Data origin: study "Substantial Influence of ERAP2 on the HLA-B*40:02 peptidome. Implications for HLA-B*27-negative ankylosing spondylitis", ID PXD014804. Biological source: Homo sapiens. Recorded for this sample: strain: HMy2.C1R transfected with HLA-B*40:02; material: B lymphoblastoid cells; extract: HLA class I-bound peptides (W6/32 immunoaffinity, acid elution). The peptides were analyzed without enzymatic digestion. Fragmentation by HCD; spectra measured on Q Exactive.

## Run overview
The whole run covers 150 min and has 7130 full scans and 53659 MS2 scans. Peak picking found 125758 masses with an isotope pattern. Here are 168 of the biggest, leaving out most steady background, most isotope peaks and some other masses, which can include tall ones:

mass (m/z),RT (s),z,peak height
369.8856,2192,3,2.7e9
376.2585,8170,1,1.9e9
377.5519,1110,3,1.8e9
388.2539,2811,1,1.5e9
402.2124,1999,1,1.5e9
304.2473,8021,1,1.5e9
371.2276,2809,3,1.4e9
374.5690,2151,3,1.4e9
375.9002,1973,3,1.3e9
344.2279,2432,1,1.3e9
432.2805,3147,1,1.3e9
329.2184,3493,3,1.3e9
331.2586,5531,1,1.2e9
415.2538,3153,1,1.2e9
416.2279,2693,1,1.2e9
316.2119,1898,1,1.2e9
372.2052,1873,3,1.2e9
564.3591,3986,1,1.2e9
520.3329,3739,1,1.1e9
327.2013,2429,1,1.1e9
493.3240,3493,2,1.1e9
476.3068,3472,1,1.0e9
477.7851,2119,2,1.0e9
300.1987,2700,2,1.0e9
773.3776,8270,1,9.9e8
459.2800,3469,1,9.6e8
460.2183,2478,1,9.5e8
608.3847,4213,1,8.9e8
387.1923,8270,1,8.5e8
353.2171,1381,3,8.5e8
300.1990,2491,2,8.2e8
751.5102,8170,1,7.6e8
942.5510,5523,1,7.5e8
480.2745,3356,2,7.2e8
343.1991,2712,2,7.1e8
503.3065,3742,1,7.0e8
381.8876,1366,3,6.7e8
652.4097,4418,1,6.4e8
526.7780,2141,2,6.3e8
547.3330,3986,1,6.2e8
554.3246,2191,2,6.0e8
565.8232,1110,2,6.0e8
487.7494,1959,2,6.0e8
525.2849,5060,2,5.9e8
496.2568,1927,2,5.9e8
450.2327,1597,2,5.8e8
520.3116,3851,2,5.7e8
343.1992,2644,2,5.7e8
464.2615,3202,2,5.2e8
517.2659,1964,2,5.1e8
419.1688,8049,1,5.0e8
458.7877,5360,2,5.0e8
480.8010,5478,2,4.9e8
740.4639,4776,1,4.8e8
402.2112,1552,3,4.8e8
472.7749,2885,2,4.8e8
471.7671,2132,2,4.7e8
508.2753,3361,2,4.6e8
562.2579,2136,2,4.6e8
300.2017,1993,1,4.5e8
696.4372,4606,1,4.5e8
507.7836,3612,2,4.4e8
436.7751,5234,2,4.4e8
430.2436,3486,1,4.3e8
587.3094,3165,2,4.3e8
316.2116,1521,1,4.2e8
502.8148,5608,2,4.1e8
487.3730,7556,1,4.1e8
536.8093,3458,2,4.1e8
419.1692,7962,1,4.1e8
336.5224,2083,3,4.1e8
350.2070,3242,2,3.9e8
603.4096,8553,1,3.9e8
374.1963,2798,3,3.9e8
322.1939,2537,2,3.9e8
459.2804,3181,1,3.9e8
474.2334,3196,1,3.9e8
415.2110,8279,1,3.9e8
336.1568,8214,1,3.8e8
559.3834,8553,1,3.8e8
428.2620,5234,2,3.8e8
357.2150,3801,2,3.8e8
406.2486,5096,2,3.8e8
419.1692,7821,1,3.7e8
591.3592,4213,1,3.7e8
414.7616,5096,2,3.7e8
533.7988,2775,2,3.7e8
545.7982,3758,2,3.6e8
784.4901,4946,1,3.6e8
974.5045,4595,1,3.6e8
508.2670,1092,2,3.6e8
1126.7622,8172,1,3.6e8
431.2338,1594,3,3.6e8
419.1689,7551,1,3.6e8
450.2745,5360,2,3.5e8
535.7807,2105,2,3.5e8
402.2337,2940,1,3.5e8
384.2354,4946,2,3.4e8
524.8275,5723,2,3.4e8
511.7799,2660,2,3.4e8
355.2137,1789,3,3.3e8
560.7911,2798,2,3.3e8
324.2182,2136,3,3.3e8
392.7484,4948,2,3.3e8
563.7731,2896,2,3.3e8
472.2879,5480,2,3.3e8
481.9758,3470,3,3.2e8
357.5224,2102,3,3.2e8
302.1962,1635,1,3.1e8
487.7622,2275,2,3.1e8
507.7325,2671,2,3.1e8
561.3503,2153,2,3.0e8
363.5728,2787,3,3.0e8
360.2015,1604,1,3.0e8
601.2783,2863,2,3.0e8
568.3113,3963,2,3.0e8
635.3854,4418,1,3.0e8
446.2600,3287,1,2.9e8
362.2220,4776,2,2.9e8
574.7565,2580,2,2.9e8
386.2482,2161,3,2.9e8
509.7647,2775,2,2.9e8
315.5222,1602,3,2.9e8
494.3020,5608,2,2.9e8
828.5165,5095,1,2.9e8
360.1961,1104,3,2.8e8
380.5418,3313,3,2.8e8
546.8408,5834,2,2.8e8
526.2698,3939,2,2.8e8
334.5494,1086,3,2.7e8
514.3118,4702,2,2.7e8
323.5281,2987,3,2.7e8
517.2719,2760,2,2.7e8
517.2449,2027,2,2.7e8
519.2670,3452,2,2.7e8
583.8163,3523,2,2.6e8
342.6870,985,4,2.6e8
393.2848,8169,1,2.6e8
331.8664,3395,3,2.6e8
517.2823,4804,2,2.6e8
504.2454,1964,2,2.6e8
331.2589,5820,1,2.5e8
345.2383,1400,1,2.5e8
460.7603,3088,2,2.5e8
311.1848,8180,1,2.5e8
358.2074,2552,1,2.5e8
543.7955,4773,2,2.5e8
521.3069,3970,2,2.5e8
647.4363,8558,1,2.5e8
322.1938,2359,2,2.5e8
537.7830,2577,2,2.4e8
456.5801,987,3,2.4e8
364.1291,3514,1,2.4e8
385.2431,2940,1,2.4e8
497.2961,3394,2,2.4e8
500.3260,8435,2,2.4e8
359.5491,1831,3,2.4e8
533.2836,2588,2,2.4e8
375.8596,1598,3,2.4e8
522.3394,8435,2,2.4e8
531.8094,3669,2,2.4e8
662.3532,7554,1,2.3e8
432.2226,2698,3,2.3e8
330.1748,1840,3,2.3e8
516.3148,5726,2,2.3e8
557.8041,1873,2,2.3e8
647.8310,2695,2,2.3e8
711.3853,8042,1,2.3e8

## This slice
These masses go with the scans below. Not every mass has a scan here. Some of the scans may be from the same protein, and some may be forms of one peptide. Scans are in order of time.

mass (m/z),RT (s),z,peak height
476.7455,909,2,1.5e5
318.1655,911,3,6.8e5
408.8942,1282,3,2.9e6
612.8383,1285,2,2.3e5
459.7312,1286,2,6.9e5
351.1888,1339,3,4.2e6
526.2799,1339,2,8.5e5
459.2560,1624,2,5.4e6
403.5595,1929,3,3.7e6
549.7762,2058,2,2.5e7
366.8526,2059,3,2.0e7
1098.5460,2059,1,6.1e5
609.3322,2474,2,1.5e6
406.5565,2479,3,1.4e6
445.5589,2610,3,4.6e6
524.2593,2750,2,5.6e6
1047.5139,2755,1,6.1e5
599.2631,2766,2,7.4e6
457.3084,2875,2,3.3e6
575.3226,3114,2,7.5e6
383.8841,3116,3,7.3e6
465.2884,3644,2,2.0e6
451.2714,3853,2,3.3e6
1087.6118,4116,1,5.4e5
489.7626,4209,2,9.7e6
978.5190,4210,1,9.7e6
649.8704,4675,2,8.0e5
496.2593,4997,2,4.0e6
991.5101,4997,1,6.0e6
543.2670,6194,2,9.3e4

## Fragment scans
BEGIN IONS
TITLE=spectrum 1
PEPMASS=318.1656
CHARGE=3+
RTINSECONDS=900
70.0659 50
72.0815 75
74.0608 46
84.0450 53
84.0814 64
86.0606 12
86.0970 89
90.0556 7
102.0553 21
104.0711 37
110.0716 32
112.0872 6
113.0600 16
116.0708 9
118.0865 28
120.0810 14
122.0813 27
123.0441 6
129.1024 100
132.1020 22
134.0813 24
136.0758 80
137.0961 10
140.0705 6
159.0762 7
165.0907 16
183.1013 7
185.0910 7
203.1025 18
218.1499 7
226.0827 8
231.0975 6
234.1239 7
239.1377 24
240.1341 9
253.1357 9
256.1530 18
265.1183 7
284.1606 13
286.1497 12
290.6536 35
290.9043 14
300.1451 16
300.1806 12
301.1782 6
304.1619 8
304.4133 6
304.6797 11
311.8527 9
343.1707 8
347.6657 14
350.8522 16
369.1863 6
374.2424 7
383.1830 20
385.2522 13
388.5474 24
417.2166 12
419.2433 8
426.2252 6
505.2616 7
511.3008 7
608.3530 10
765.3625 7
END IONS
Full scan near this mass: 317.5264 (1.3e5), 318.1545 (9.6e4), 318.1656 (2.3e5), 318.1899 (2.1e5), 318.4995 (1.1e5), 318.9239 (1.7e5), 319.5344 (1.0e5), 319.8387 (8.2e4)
Interpreted peaks: 70.0659 immonium P, 72.0815 immonium V, 74.0608 a1, 84.0450 immonium E-H2O, 84.0814 immonium K-NH3, 90.0556 y1, 102.0553 immonium E, 110.0716 immonium H, 203.1025 a2, 218.1499 y2, 231.0975 b2, 256.1530 y5^2, 304.6797 y6^2, 374.2424 y4, 417.2166 y8-H2O^2, 426.2252 y8^2, 511.3008 y5, 608.3530 y6
Sequence: TENPHGVKA, probability 99%
Protein: Prolyl 3-hydroxylase 1 (P3H1, Q32P28)

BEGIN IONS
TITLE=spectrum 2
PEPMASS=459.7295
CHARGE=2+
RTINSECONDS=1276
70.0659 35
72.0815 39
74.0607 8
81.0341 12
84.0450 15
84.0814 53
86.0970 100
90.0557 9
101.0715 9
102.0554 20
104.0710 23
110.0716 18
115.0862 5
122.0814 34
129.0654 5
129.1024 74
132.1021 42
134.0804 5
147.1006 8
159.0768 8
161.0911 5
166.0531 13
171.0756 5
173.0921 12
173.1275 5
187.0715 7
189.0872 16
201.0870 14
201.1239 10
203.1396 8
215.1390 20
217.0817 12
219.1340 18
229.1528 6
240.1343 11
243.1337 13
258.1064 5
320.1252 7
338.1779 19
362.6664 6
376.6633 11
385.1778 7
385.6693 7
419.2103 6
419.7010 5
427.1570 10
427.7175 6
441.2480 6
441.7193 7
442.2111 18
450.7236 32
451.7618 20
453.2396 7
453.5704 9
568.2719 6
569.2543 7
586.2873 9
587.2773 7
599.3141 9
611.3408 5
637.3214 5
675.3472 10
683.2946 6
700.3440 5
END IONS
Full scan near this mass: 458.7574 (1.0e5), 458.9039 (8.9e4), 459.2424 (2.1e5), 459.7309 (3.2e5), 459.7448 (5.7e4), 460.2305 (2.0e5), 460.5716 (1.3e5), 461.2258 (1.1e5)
Interpreted peaks: 72.0815 immonium V, 74.0607 immonium T, 86.0970 immonium L/I, 132.1021 y1, 173.1275 a2, 201.1239 b2, 219.1340 y2, 240.1343 b3-H2O, 450.7236 prec-H2O^2, 568.2719 b6-H2O, 569.2543 b6-NH3, 586.2873 b6, 683.2946 b7-NH3
Sequence: VTGDNVNSL, probability 70%

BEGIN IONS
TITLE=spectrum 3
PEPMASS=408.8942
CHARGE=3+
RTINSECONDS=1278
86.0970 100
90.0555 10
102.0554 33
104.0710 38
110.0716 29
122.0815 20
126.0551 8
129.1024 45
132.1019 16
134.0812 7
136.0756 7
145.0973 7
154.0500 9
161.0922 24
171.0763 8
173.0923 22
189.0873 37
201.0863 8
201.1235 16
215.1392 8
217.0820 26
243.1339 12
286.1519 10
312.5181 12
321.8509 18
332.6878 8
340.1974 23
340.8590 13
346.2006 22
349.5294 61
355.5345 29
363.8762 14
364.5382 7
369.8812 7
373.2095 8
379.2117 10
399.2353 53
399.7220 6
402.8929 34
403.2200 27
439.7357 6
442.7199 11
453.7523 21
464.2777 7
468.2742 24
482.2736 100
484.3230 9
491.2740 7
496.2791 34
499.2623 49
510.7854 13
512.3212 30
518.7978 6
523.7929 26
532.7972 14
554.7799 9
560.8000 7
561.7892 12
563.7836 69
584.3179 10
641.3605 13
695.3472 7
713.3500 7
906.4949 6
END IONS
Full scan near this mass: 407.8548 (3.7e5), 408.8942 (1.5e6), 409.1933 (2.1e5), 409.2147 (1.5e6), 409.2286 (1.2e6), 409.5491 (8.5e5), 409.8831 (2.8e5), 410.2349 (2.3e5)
Interpreted peaks: 86.0970 immonium L/I, 90.0555 y1, 102.0554 immonium E, 110.0716 immonium H, 161.0922 y2, 286.1519 b2, 399.2353 b3, 402.8929 prec-H2O^3, 403.2200 prec-NH3^3, 482.2736 b8^2, 484.3230 a4, 512.3212 b4, 523.7929 b9-H2O^2, 532.7972 b9^2, 584.3179 y6, 641.3605 b5, 695.3472 y7-H2O
Sequence: RELIEKGHTAA, probability 99%
Protein: Unconventional myosin-Ig (MYO1G, B0I1T2)

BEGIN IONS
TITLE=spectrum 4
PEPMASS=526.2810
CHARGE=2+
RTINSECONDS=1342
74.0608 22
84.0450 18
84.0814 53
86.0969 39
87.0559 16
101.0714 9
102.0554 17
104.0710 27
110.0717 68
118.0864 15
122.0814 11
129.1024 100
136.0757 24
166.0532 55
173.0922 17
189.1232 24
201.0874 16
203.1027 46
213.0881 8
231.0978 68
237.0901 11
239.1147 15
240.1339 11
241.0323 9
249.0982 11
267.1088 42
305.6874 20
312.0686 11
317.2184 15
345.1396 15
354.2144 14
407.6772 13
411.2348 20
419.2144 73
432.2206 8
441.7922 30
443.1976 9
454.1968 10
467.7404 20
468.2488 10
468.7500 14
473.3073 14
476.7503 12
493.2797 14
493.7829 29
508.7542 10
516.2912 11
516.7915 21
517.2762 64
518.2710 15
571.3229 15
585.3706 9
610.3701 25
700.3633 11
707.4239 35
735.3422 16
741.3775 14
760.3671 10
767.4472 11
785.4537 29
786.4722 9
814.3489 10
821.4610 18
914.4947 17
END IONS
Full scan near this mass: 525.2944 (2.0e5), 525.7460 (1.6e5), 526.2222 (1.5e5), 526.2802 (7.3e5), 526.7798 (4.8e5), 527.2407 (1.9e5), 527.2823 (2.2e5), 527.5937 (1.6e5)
Against scan 1, this peptide measures about 99.07 Da heavier. Shared peaks include scan 1's b2. Moved by the same mass, divided by the ion's charge: that scan's y1 to 189.1232 (y2 here), y2 to 317.2184 (y3 here), y4 to 473.3073 (y5 here), y5 to 610.3701 (y6 here), y5^2 to 305.6874 (y6^2 here).
Interpreted peaks: 74.0608 a1, 84.0450 immonium E-H2O, 84.0814 immonium K-NH3, 87.0559 immonium N, 102.0554 immonium E, 110.0717 immonium H, 118.0864 y1, 189.1232 y2, 203.1027 a2, 213.0881 b2-H2O, 231.0978 b2, 305.6874 y6^2, 317.2184 y3, 345.1396 b3, 354.2144 y7^2, 411.2348 y8^2, 432.2206 b8^2, 467.7404 b9^2, 473.3073 y5, 517.2762 prec-H2O^2, 610.3701 y6, 707.4239 y7, 735.3422 b7, 821.4610 y8
Sequence: TENPHGVKAV, probability 99%
Protein: Prolyl 3-hydroxylase 1 (P3H1, Q32P28)

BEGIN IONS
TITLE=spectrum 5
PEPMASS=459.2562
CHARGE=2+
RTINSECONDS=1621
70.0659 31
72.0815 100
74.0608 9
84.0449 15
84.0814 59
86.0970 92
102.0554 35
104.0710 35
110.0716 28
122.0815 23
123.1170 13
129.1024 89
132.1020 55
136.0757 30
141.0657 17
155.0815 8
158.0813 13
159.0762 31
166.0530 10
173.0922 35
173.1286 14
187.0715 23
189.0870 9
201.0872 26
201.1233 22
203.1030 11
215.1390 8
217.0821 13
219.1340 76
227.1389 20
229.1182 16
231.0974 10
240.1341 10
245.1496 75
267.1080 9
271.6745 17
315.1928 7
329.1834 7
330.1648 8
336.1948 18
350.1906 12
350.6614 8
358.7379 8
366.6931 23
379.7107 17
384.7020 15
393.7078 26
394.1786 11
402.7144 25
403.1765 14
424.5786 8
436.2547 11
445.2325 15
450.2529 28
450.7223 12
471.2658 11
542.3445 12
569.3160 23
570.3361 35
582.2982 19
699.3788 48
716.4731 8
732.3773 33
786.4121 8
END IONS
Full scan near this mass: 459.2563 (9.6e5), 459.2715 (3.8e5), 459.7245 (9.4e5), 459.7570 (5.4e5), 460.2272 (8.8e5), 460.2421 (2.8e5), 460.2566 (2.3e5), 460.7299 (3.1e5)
Interpreted peaks: none made
Sequence: unassigned

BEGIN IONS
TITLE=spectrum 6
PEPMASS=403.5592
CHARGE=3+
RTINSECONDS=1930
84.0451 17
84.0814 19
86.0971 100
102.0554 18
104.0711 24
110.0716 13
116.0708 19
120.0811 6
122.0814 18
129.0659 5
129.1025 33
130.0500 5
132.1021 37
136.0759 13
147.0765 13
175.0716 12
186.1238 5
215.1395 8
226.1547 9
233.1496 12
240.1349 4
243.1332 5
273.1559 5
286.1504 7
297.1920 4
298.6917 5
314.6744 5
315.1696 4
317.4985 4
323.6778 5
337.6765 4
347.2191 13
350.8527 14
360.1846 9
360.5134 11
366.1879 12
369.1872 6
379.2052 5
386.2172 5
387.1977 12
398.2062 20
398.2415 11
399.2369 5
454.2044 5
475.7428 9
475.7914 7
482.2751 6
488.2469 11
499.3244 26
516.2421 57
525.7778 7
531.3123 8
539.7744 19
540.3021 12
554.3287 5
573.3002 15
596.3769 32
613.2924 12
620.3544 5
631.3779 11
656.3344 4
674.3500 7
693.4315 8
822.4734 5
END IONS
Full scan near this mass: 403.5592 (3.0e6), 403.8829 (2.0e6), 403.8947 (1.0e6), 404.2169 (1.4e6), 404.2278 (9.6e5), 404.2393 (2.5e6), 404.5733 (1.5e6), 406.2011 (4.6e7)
Interpreted peaks: 84.0451 immonium E-H2O, 84.0814 immonium K-NH3, 86.0971 immonium L/I, 102.0554 immonium E, 132.1021 y1, 286.1504 b2, 297.1920 int(PKA), 298.6917 y6^2, 347.2191 y7^2, 369.1872 b3-H2O, 387.1977 b3, 488.2469 a4, 499.3244 y5, 516.2421 b4, 596.3769 y6, 613.2924 b5, 693.4315 y7, 822.4734 y8
Sequence: RETEPPPKAAL, probability 99%
Protein: DNA ligase 1 (LIG1, P18858)

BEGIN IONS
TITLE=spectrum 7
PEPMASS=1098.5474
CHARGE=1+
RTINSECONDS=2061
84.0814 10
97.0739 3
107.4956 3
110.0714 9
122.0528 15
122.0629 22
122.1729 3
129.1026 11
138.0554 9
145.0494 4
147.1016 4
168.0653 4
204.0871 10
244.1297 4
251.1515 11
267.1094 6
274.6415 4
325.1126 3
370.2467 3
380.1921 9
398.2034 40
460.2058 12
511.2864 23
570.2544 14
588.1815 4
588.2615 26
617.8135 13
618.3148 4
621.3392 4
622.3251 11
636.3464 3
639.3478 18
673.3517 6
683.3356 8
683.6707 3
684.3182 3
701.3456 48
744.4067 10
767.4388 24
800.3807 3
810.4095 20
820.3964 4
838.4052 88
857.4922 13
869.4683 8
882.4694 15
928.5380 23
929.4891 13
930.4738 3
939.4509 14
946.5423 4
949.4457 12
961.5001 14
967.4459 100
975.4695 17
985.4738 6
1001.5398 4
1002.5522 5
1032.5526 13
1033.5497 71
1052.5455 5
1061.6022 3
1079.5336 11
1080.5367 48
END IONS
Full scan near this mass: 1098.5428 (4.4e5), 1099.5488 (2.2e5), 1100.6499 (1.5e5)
Interpreted peaks: 84.0814 immonium K-NH3, 110.0714 immonium H, 244.1297 int(DK), 251.1515 int(LH), 267.1094 int(HE), 370.2467 int(KQL), 380.1921 y3-H2O, 398.2034 y3, 460.2058 b4, 511.2864 y4, 570.2544 b5-H2O, 588.2615 b5, 621.3392 y5-H2O, 622.3251 y5-NH3, 639.3478 y5, 673.3517 a6, 683.3356 b6-H2O, 684.3182 b6-NH3, 701.3456 b6, 767.4388 y6, 810.4095 a7, 820.3964 b7-H2O, 838.4052 b7, 882.4694 y7, 939.4509 a8, 949.4457 b8-H2O, 967.4459 b8, 1080.5367 prec-H2O
Sequence: SEDKQLHEL, probability 99%
Protein: Unconventional myosin-Ig (MYO1G, B0I1T2)

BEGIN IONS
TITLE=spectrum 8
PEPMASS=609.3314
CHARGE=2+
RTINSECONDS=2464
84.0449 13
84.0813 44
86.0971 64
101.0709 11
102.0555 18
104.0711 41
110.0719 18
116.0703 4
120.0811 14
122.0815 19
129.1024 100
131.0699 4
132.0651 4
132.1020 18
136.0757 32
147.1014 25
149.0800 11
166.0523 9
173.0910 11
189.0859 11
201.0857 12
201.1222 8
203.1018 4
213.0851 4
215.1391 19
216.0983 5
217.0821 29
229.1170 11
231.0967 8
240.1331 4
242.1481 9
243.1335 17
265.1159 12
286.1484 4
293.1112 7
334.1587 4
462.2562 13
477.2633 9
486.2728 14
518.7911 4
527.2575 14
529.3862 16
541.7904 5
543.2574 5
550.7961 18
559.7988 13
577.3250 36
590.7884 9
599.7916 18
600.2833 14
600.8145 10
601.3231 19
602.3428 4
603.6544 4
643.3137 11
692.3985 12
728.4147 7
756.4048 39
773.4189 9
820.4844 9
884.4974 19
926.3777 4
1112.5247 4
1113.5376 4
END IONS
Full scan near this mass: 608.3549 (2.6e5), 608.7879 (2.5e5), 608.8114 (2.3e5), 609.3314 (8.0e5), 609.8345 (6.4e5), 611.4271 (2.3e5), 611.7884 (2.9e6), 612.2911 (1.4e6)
Interpreted peaks: 84.0449 immonium E-H2O, 84.0813 immonium K-NH3, 86.0971 immonium L/I, 102.0555 immonium E, 229.1170 y2-H2O, 286.1484 b2, 334.1587 y3, 462.2562 y4, 477.2633 b8-H2O^2, 486.2728 b8^2, 541.7904 b9-H2O^2, 550.7961 b9^2, 600.8145 prec-NH3^2, 643.3137 b5, 756.4048 b6, 884.4974 b7
Sequence: REM[+15.9949]PLLKSEV, probability 99%
Protein: Exosome complex component 10 (EXOSC10, Q01780)

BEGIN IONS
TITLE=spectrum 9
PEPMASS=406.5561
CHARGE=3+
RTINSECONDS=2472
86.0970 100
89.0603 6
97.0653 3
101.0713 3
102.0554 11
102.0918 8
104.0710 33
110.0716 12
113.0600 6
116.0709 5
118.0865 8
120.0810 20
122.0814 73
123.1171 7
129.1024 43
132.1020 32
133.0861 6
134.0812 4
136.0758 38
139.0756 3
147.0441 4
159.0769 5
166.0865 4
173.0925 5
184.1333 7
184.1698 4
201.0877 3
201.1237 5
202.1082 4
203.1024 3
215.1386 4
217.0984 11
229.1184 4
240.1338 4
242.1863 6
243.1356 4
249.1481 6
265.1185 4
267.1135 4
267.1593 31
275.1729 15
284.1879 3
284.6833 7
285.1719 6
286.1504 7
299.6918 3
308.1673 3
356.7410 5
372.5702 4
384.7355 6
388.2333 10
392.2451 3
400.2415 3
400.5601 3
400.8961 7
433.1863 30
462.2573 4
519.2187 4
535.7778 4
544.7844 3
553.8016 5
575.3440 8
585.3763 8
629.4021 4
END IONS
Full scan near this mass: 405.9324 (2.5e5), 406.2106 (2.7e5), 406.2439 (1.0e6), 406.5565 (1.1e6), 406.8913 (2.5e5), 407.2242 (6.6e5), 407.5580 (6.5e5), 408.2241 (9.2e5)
Interpreted peaks: 86.0970 immonium L/I, 102.0554 immonium E, 118.0865 y1, 217.0984 b3^2, 229.1184 y2-H2O, 286.1504 b2, 384.7355 y7-NH3^2, 400.5601 prec-H2O^3, 433.1863 b3, 462.2573 y4, 575.3440 y5
Sequence: REM[+15.9949]PLLKSEV, probability 95%
Protein: Exosome complex component 10 (EXOSC10, Q01780)

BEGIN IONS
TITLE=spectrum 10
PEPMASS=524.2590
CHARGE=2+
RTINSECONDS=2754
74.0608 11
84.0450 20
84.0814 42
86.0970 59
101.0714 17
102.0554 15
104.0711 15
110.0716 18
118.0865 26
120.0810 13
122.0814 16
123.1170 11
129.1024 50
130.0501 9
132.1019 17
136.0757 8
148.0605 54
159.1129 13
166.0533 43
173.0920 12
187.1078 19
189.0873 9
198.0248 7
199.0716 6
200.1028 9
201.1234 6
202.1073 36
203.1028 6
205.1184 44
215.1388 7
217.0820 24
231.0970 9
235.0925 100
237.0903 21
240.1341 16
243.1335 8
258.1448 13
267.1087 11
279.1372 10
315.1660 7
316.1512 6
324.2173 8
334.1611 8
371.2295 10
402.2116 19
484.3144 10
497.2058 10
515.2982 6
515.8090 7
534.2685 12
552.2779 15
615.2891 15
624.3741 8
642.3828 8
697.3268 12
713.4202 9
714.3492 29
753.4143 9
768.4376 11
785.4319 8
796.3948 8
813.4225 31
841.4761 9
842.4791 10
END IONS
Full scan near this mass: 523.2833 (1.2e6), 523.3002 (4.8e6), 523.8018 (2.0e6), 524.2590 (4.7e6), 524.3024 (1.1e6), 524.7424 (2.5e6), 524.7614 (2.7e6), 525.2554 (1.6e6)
Interpreted peaks: 84.0450 immonium E-H2O, 84.0814 immonium K-NH3, 102.0554 immonium E, 130.0501 y1-H2O, 148.0605 y1, 217.0820 y2-H2O, 235.0925 y2, 240.1341 b2-H2O, 258.1448 b2, 316.1512 y3-H2O, 334.1611 y3, 615.2891 b5, 697.3268 b6-NH3, 785.4319 a7, 796.3948 b7-NH3, 813.4225 b7
Sequence: KEWNGVVSE, probability 99%
Protein: DNA ligase 1 (LIG1, P18858)

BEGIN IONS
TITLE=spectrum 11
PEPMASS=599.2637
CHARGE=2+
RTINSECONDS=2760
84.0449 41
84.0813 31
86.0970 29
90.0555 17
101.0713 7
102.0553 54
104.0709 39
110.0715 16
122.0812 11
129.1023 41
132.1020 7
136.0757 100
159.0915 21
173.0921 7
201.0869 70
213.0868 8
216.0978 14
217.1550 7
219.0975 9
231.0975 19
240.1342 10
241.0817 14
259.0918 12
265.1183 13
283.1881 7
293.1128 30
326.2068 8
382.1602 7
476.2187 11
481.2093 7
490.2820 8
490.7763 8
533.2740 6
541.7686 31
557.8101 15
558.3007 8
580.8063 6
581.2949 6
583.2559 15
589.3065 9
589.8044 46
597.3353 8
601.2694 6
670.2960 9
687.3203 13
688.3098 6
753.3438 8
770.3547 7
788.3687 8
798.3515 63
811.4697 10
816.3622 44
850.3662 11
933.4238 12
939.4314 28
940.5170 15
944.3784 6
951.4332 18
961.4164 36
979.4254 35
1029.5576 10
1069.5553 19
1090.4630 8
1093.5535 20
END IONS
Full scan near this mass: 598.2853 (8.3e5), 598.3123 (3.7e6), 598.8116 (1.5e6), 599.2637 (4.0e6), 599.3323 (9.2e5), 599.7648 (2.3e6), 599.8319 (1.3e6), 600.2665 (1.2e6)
Interpreted peaks: 84.0449 immonium E-H2O, 90.0555 y1, 101.0713 immonium Q, 102.0553 a1, 136.0757 immonium Y, 159.0915 immonium W, 201.0869 y2-H2O, 216.0978 int(SQ), 219.0975 y2, 231.0975 a2, 241.0817 b2-H2O, 259.0918 b2, 265.1183 int(YE-CO), 293.1128 int(YE), 382.1602 y3, 481.2093 b7-H2O^2, 583.2559 b4-H2O, 601.2694 b4, 670.2960 b5-H2O, 688.3098 b5, 788.3687 a6, 798.3515 b6-H2O, 816.3622 b6, 939.4314 y7, 951.4332 a7, 961.4164 b7-H2O, 979.4254 b7, 1090.4630 b8-H2O
Sequence: EEWRSQYEA, probability 99%
Protein: TRAF3-interacting JNK-activating modulator (TRAF3IP3, Q9Y228)

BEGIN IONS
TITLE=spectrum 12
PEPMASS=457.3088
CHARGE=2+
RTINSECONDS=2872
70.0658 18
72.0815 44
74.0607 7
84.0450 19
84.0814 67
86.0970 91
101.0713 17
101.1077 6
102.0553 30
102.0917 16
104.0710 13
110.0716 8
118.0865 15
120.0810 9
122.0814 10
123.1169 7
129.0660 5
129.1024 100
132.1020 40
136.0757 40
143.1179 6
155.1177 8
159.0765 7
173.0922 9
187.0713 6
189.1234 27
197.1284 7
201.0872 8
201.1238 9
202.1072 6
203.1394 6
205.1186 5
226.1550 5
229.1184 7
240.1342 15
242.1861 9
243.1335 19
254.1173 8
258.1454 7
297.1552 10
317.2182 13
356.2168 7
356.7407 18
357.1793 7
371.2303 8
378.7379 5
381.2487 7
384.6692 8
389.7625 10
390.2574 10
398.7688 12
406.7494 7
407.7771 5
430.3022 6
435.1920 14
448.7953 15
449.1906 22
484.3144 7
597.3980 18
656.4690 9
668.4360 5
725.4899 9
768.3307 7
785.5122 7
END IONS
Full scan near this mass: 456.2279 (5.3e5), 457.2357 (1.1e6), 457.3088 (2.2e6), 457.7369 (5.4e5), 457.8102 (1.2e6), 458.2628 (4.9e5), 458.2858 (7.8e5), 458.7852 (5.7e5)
Interpreted peaks: 72.0815 immonium V, 84.0450 immonium E-H2O, 84.0814 immonium K-NH3, 86.0970 immonium L/I, 101.1077 a1, 102.0553 immonium E, 118.0865 y1, 189.1234 y2, 240.1342 b2-H2O, 258.1454 b2, 317.2182 y3, 356.2168 int(EIL), 371.2303 b3, 389.7625 b7-H2O^2, 390.2574 b7-NH3^2, 398.7688 b7^2, 430.3022 y4, 448.7953 prec-NH3^2, 484.3144 b4, 597.3980 b5, 656.4690 y6, 725.4899 b6, 785.5122 y7
Sequence: KEILLKAV, probability 99%
Protein: Target of rapamycin complex 2 subunit MAPKAP1 (MAPKAP1, Q9BPZ7)

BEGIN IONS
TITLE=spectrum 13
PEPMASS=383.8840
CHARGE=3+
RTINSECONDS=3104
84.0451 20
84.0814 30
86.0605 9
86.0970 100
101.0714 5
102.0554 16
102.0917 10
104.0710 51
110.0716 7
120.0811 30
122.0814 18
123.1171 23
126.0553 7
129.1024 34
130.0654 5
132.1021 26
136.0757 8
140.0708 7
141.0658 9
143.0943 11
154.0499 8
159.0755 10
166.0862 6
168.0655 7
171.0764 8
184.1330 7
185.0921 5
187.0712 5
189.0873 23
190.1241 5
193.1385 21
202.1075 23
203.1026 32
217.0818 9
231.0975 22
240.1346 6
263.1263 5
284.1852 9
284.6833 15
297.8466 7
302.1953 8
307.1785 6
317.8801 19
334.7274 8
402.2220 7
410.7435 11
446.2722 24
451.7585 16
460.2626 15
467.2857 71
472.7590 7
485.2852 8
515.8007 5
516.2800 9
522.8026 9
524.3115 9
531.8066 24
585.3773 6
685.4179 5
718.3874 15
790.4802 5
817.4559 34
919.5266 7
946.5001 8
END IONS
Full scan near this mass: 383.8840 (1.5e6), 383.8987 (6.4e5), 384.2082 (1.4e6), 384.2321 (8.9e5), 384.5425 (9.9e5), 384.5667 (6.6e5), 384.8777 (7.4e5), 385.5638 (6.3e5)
Interpreted peaks: 84.0451 immonium E-H2O, 86.0970 immonium L/I, 102.0554 immonium E, 120.0811 immonium F, 132.1021 y1, 189.0873 a2, 217.0818 b2, 446.2722 y4, 467.2857 y8^2, 522.8026 y9-H2O^2, 531.8066 y9^2
Sequence: SEARFIARSL, probability 90%
Protein: DNA ligase 1 (LIG1, P18858)

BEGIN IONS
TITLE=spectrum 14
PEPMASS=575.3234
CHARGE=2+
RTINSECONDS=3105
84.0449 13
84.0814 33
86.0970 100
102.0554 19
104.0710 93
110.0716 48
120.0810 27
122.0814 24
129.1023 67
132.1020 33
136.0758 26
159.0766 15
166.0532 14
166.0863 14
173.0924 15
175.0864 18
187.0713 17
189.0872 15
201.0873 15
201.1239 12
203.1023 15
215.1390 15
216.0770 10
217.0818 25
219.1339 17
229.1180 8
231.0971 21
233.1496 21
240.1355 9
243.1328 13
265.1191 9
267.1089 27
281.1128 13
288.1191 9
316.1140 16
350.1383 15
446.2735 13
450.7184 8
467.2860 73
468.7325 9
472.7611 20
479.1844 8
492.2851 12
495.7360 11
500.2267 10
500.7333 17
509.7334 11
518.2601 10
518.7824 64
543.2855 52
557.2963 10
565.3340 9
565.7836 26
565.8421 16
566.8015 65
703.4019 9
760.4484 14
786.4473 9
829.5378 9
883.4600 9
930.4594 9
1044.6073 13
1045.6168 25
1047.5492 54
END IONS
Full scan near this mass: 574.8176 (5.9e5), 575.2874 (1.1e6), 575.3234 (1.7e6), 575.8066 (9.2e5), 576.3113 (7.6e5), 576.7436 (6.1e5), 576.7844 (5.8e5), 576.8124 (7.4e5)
Same neutral mass as scan 13, in a different charge state and at about the same time. Recurring here: that scan's b2, y1, y4 and y8^2.
Interpreted peaks: 84.0449 immonium E-H2O, 86.0970 immonium L/I, 102.0554 immonium E, 120.0810 immonium F, 132.1020 y1, 189.0872 a2, 201.1239 y2-H2O, 217.0818 b2, 219.1339 y2, 288.1191 b3, 446.2735 y4, 467.2860 y8^2
Sequence: SEARFIARSL, probability 95%
Protein: DNA ligase 1 (LIG1, P18858)

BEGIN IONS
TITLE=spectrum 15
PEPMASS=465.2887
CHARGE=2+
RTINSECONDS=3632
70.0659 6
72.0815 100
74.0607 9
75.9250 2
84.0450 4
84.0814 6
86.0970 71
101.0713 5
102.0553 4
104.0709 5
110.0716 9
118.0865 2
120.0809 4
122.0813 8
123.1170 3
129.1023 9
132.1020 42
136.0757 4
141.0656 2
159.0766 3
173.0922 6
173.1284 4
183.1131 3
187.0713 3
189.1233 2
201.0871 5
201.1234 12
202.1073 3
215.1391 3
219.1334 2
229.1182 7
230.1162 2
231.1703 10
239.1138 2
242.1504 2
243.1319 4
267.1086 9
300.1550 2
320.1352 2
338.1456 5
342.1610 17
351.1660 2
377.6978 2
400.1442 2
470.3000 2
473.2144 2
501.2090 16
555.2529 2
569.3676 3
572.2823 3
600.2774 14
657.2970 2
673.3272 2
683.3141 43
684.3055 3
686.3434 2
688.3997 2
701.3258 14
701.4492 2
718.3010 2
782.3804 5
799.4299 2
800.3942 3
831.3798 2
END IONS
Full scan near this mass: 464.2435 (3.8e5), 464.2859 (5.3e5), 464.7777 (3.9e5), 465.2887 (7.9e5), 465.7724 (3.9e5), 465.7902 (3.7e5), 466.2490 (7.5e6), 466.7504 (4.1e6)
Interpreted peaks: 72.0815 immonium V, 74.0607 immonium T, 84.0450 immonium E-H2O, 84.0814 immonium K-NH3, 86.0970 immonium L/I, 101.0713 immonium Q, 102.0553 immonium E, 132.1020 y1, 173.1284 int(VT-CO), 183.1131 int(VT-H2O), 201.1234 int(VT), 242.1504 y2-H2O, 243.1319 y2-NH3, 470.3000 b4, 569.3676 b5
Sequence: KELVVTQL, probability 40%
Protein: ATP-dependent 6-phosphofructokinase, platelet type (PFKP, Q01813), if the peptide is right

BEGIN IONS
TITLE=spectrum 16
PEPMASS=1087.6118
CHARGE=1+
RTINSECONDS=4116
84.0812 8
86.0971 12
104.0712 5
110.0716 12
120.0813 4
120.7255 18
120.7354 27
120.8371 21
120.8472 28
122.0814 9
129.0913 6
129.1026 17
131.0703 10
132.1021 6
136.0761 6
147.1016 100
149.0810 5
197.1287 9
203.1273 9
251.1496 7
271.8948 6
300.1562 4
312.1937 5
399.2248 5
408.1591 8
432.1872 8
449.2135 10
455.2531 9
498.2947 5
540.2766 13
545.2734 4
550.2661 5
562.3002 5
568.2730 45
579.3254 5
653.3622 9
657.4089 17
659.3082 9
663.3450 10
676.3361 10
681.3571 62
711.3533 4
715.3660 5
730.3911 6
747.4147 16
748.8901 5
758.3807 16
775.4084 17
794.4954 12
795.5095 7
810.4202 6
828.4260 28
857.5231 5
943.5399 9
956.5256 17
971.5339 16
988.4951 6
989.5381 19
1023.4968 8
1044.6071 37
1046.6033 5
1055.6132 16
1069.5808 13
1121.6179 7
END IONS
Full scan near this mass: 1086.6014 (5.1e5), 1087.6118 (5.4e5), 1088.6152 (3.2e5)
Interpreted peaks: 84.0812 immonium K-NH3, 86.0971 immonium L/I, 110.0716 immonium H, 120.0813 immonium F, 132.1021 y1, 540.2766 a5, 550.2661 b5-H2O, 568.2730 b5, 653.3622 a6, 657.4089 y5, 663.3450 b6-H2O, 681.3571 b6, 810.4202 b7-H2O, 828.4260 b7, 857.5231 y7, 956.5256 b8
Sequence: TETVHIFKL, probability 99%
Protein: WD repeat domain phosphoinositide-interacting protein 2 (WIPI2, Q9Y4P8) (or a close relative)

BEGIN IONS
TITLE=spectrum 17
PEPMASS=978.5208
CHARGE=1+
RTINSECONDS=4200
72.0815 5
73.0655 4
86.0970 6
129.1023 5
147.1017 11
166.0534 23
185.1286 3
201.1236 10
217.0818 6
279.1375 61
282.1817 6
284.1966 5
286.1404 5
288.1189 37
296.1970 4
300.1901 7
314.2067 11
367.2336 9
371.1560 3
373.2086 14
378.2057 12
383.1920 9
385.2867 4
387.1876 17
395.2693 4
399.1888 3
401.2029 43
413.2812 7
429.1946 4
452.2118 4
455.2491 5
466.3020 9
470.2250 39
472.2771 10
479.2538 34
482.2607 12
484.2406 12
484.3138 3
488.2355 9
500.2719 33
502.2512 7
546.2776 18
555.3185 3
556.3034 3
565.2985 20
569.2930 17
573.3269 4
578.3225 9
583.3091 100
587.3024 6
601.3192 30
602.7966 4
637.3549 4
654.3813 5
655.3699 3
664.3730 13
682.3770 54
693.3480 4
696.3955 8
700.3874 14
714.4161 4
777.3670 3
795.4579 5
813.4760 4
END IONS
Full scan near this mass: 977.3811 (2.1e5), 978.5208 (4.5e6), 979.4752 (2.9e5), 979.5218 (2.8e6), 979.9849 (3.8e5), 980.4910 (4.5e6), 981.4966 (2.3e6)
Interpreted peaks: 72.0815 immonium V, 86.0970 immonium L/I, 166.0534 y1, 185.1286 int(AI), 201.1236 int(VT), 217.0818 b2, 279.1375 y2, 282.1817 int(VTV-H2O), 284.1966 int(AIV), 288.1189 b3, 300.1901 int(VTV), 314.2067 y3-CH4SO, 373.2086 a4, 378.2057 y3, 383.1920 b4-H2O, 401.2029 b4, 472.2771 a5, 479.2538 y4, 482.2607 b5-H2O, 500.2719 b5, 573.3269 a6, 578.3225 y5, 583.3091 b6-H2O, 601.3192 b6, 682.3770 b7-H2O, 700.3874 b7, 795.4579 b8-H2O, 813.4760 b8
Sequence: SEAIVTVIM[+15.9949], probability 99%
Protein: Transmembrane protein 69 (TMEM69, Q5SWH9)

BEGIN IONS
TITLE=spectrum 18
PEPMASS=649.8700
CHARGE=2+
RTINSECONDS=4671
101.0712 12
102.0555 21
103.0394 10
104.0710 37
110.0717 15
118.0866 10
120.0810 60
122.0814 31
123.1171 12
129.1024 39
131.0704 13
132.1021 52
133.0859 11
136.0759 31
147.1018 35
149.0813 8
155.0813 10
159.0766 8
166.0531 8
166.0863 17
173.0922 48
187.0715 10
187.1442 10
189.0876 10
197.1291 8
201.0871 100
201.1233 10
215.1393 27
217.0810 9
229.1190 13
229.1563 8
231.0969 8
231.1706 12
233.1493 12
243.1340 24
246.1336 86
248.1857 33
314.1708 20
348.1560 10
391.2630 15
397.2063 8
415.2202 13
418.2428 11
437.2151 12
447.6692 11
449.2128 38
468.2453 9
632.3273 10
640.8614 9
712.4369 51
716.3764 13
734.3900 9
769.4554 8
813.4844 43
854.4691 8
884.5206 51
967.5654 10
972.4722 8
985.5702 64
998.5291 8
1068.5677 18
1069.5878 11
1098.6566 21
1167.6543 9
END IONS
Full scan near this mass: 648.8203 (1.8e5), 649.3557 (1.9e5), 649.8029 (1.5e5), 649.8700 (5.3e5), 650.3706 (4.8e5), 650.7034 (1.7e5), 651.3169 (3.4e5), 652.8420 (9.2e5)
Interpreted peaks: 102.0555 immonium E, 132.1021 y1, 173.0922 a2, 201.0871 b2, 231.1706 y2, 314.1708 b3, 397.2063 b4-H2O, 415.2202 b4, 468.2453 b5-H2O, 640.8614 prec-H2O^2, 712.4369 y6, 813.4844 y7, 884.5206 y8, 967.5654 y9-H2O, 985.5702 y9, 1068.5677 b10, 1098.6566 y10
Sequence: AELTATPRDLVL, probability 99%
Protein: Unconventional myosin-Ig (MYO1G, B0I1T2)

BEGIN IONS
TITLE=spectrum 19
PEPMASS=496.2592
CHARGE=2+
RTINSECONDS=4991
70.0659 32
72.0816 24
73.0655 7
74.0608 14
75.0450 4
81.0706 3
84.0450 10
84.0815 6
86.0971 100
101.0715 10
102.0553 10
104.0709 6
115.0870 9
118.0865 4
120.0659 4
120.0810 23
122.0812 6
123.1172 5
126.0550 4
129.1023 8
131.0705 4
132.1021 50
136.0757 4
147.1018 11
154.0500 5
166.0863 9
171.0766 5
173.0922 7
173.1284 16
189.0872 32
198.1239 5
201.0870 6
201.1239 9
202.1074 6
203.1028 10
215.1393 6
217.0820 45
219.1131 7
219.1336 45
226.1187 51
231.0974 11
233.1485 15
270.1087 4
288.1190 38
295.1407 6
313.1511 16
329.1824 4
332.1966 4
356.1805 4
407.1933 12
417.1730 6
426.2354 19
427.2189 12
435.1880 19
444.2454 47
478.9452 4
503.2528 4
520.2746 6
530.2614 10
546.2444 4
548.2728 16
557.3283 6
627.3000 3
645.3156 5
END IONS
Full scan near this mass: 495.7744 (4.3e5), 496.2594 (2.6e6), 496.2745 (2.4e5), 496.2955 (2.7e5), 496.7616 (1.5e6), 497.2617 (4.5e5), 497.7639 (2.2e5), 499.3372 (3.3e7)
Interpreted peaks: 70.0659 immonium P, 84.0450 immonium E-H2O, 86.0971 immonium L/I, 101.0715 immonium Q, 102.0553 immonium E, 120.0810 immonium F, 132.1021 y1, 173.0922 int(EA-CO), 189.0872 a2, 198.1239 int(PQ-CO), 201.0870 int(EA), 201.1239 y2-H2O, 217.0820 b2, 219.1131 int(AF), 219.1336 y2, 226.1187 int(PQ), 270.1087 b3-H2O, 288.1190 b3, 295.1407 int(PQS-H2O), 313.1511 int(PQS), 329.1824 y3-H2O, 332.1966 int(AFL), 407.1933 a4, 417.1730 b4-H2O, 426.2354 y4-H2O, 427.2189 y4-NH3, 435.1880 b4, 444.2454 y4, 520.2746 a5, 530.2614 b5-H2O, 548.2728 b5, 557.3283 y5
Sequence: SEAFLPQSI, probability 99%
Protein: CASP8 and FADD-like apoptosis regulator (CFLAR, O15519)

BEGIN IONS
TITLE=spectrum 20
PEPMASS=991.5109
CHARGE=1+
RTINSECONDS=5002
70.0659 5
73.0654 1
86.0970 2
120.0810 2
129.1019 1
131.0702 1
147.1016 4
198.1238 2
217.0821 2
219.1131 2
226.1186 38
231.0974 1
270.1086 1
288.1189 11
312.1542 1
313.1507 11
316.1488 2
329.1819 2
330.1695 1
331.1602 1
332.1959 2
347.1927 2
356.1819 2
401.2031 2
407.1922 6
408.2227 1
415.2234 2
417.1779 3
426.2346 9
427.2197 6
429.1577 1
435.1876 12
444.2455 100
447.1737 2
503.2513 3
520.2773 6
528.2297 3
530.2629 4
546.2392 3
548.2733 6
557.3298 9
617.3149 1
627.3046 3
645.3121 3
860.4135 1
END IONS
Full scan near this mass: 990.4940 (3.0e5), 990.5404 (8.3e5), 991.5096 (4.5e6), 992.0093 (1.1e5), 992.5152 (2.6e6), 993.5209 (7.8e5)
The same neutral mass as scan 19, at another charge and at about the same time. Shared peaks include scan 19's b2, b3, b4, b5, y4 and y5.
Interpreted peaks: 70.0659 immonium P, 86.0970 immonium L/I, 120.0810 immonium F, 198.1238 int(PQ-CO), 217.0821 b2, 219.1131 int(AF), 226.1186 int(PQ), 288.1189 b3, 313.1507 int(PQS), 329.1819 y3-H2O, 332.1959 int(AFL), 347.1927 y3, 407.1922 a4, 417.1779 b4-H2O, 426.2346 y4-H2O, 427.2197 y4-NH3, 435.1876 b4, 444.2455 y4, 520.2773 a5, 530.2629 b5-H2O, 548.2733 b5, 557.3298 y5, 860.4135 b8
Sequence: SEAFLPQSI, probability 99%
Protein: CASP8 and FADD-like apoptosis regulator (CFLAR, O15519)

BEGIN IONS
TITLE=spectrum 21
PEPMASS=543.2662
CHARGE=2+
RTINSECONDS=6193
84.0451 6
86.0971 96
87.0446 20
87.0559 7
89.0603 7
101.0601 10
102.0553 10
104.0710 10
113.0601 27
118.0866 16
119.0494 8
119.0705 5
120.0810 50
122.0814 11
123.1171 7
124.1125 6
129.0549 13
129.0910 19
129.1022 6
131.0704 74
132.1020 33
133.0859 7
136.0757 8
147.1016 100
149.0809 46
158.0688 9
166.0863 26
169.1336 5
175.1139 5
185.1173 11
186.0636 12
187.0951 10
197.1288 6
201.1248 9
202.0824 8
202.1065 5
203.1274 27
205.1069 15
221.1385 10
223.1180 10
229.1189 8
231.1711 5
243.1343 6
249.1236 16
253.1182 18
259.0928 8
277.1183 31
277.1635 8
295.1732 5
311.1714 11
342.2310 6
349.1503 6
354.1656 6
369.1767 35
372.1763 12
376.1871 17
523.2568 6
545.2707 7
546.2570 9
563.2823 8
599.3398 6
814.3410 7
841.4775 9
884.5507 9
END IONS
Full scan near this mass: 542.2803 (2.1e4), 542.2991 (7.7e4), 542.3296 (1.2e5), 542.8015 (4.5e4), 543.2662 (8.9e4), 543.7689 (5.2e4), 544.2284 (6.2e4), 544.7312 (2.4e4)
Interpreted peaks: 84.0451 immonium E-H2O, 87.0559 immonium N, 102.0553 immonium E, 120.0810 immonium F, 166.0863 y1, 249.1236 a2, 253.1182 y2, 277.1183 b2, 349.1503 y3-H2O, 376.1871 b3, 523.2568 b4, 545.2707 y5-H2O, 546.2570 y5-NH3, 563.2823 y5
Sequence: FEVFPVNSF, probability 90%
Protein: Unconventional myosin-Ig (MYO1G, B0I1T2)

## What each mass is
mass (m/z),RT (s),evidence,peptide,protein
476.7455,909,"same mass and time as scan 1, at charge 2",TENPHGVKA,P3H1
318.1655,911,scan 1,TENPHGVKA,P3H1
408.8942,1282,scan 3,RELIEKGHTAA,MYO1G
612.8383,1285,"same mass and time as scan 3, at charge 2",RELIEKGHTAA,MYO1G
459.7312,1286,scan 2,VTGDNVNSL (uncertain),-
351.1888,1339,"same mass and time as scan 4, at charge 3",TENPHGVKAV,P3H1
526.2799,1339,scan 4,TENPHGVKAV,P3H1
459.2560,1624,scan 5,not assigned,-
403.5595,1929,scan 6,RETEPPPKAAL,LIG1
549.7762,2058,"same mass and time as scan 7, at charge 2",SEDKQLHEL,MYO1G
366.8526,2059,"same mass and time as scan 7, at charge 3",SEDKQLHEL,MYO1G
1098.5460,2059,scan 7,SEDKQLHEL,MYO1G
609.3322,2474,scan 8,REM[+15.9949]PLLKSEV,EXOSC10
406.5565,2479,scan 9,REM[+15.9949]PLLKSEV,EXOSC10
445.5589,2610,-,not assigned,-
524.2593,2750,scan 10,KEWNGVVSE,LIG1
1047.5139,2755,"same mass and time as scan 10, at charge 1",KEWNGVVSE,LIG1
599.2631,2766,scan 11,EEWRSQYEA,TRAF3IP3
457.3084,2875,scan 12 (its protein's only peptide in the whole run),KEILLKAV,MAPKAP1 (rests on one peptide)
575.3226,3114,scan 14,SEARFIARSL,LIG1
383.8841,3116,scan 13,SEARFIARSL,LIG1
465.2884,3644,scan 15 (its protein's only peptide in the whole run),KELVVTQL (only a guess),"PFKP, if the peptide is right (rests on one peptide)"
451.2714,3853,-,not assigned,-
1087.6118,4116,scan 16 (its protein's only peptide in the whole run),TETVHIFKL,WIPI2 (or a close relative) (rests on one peptide)
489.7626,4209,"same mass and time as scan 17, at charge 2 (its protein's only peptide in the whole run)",SEAIVTVIM[+15.9949],TMEM69 (rests on one peptide)
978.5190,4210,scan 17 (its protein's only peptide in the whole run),SEAIVTVIM[+15.9949],TMEM69 (rests on one peptide)
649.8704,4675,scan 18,AELTATPRDLVL,MYO1G
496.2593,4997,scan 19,SEAFLPQSI,CFLAR
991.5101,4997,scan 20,SEAFLPQSI,CFLAR
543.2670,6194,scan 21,FEVFPVNSF,MYO1G

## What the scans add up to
- Scans 1 and 4: 2 peptides of Prolyl 3-hydroxylase 1 (P3H1, Q32P28). These scans cover residues 655-664 of its 736 residues.
- Scans 3, 7, 18 and 21: 4 peptides of Unconventional myosin-Ig (MYO1G, B0I1T2). These scans cover residues 211-219, 312-323, 336-346 and 399-407 of its 1018 residues.
- Scans 6, 10, 13 and 14: 3 peptides of DNA ligase 1 (LIG1, P18858). These scans cover residues 29-48 and 437-446 of its 919 residues.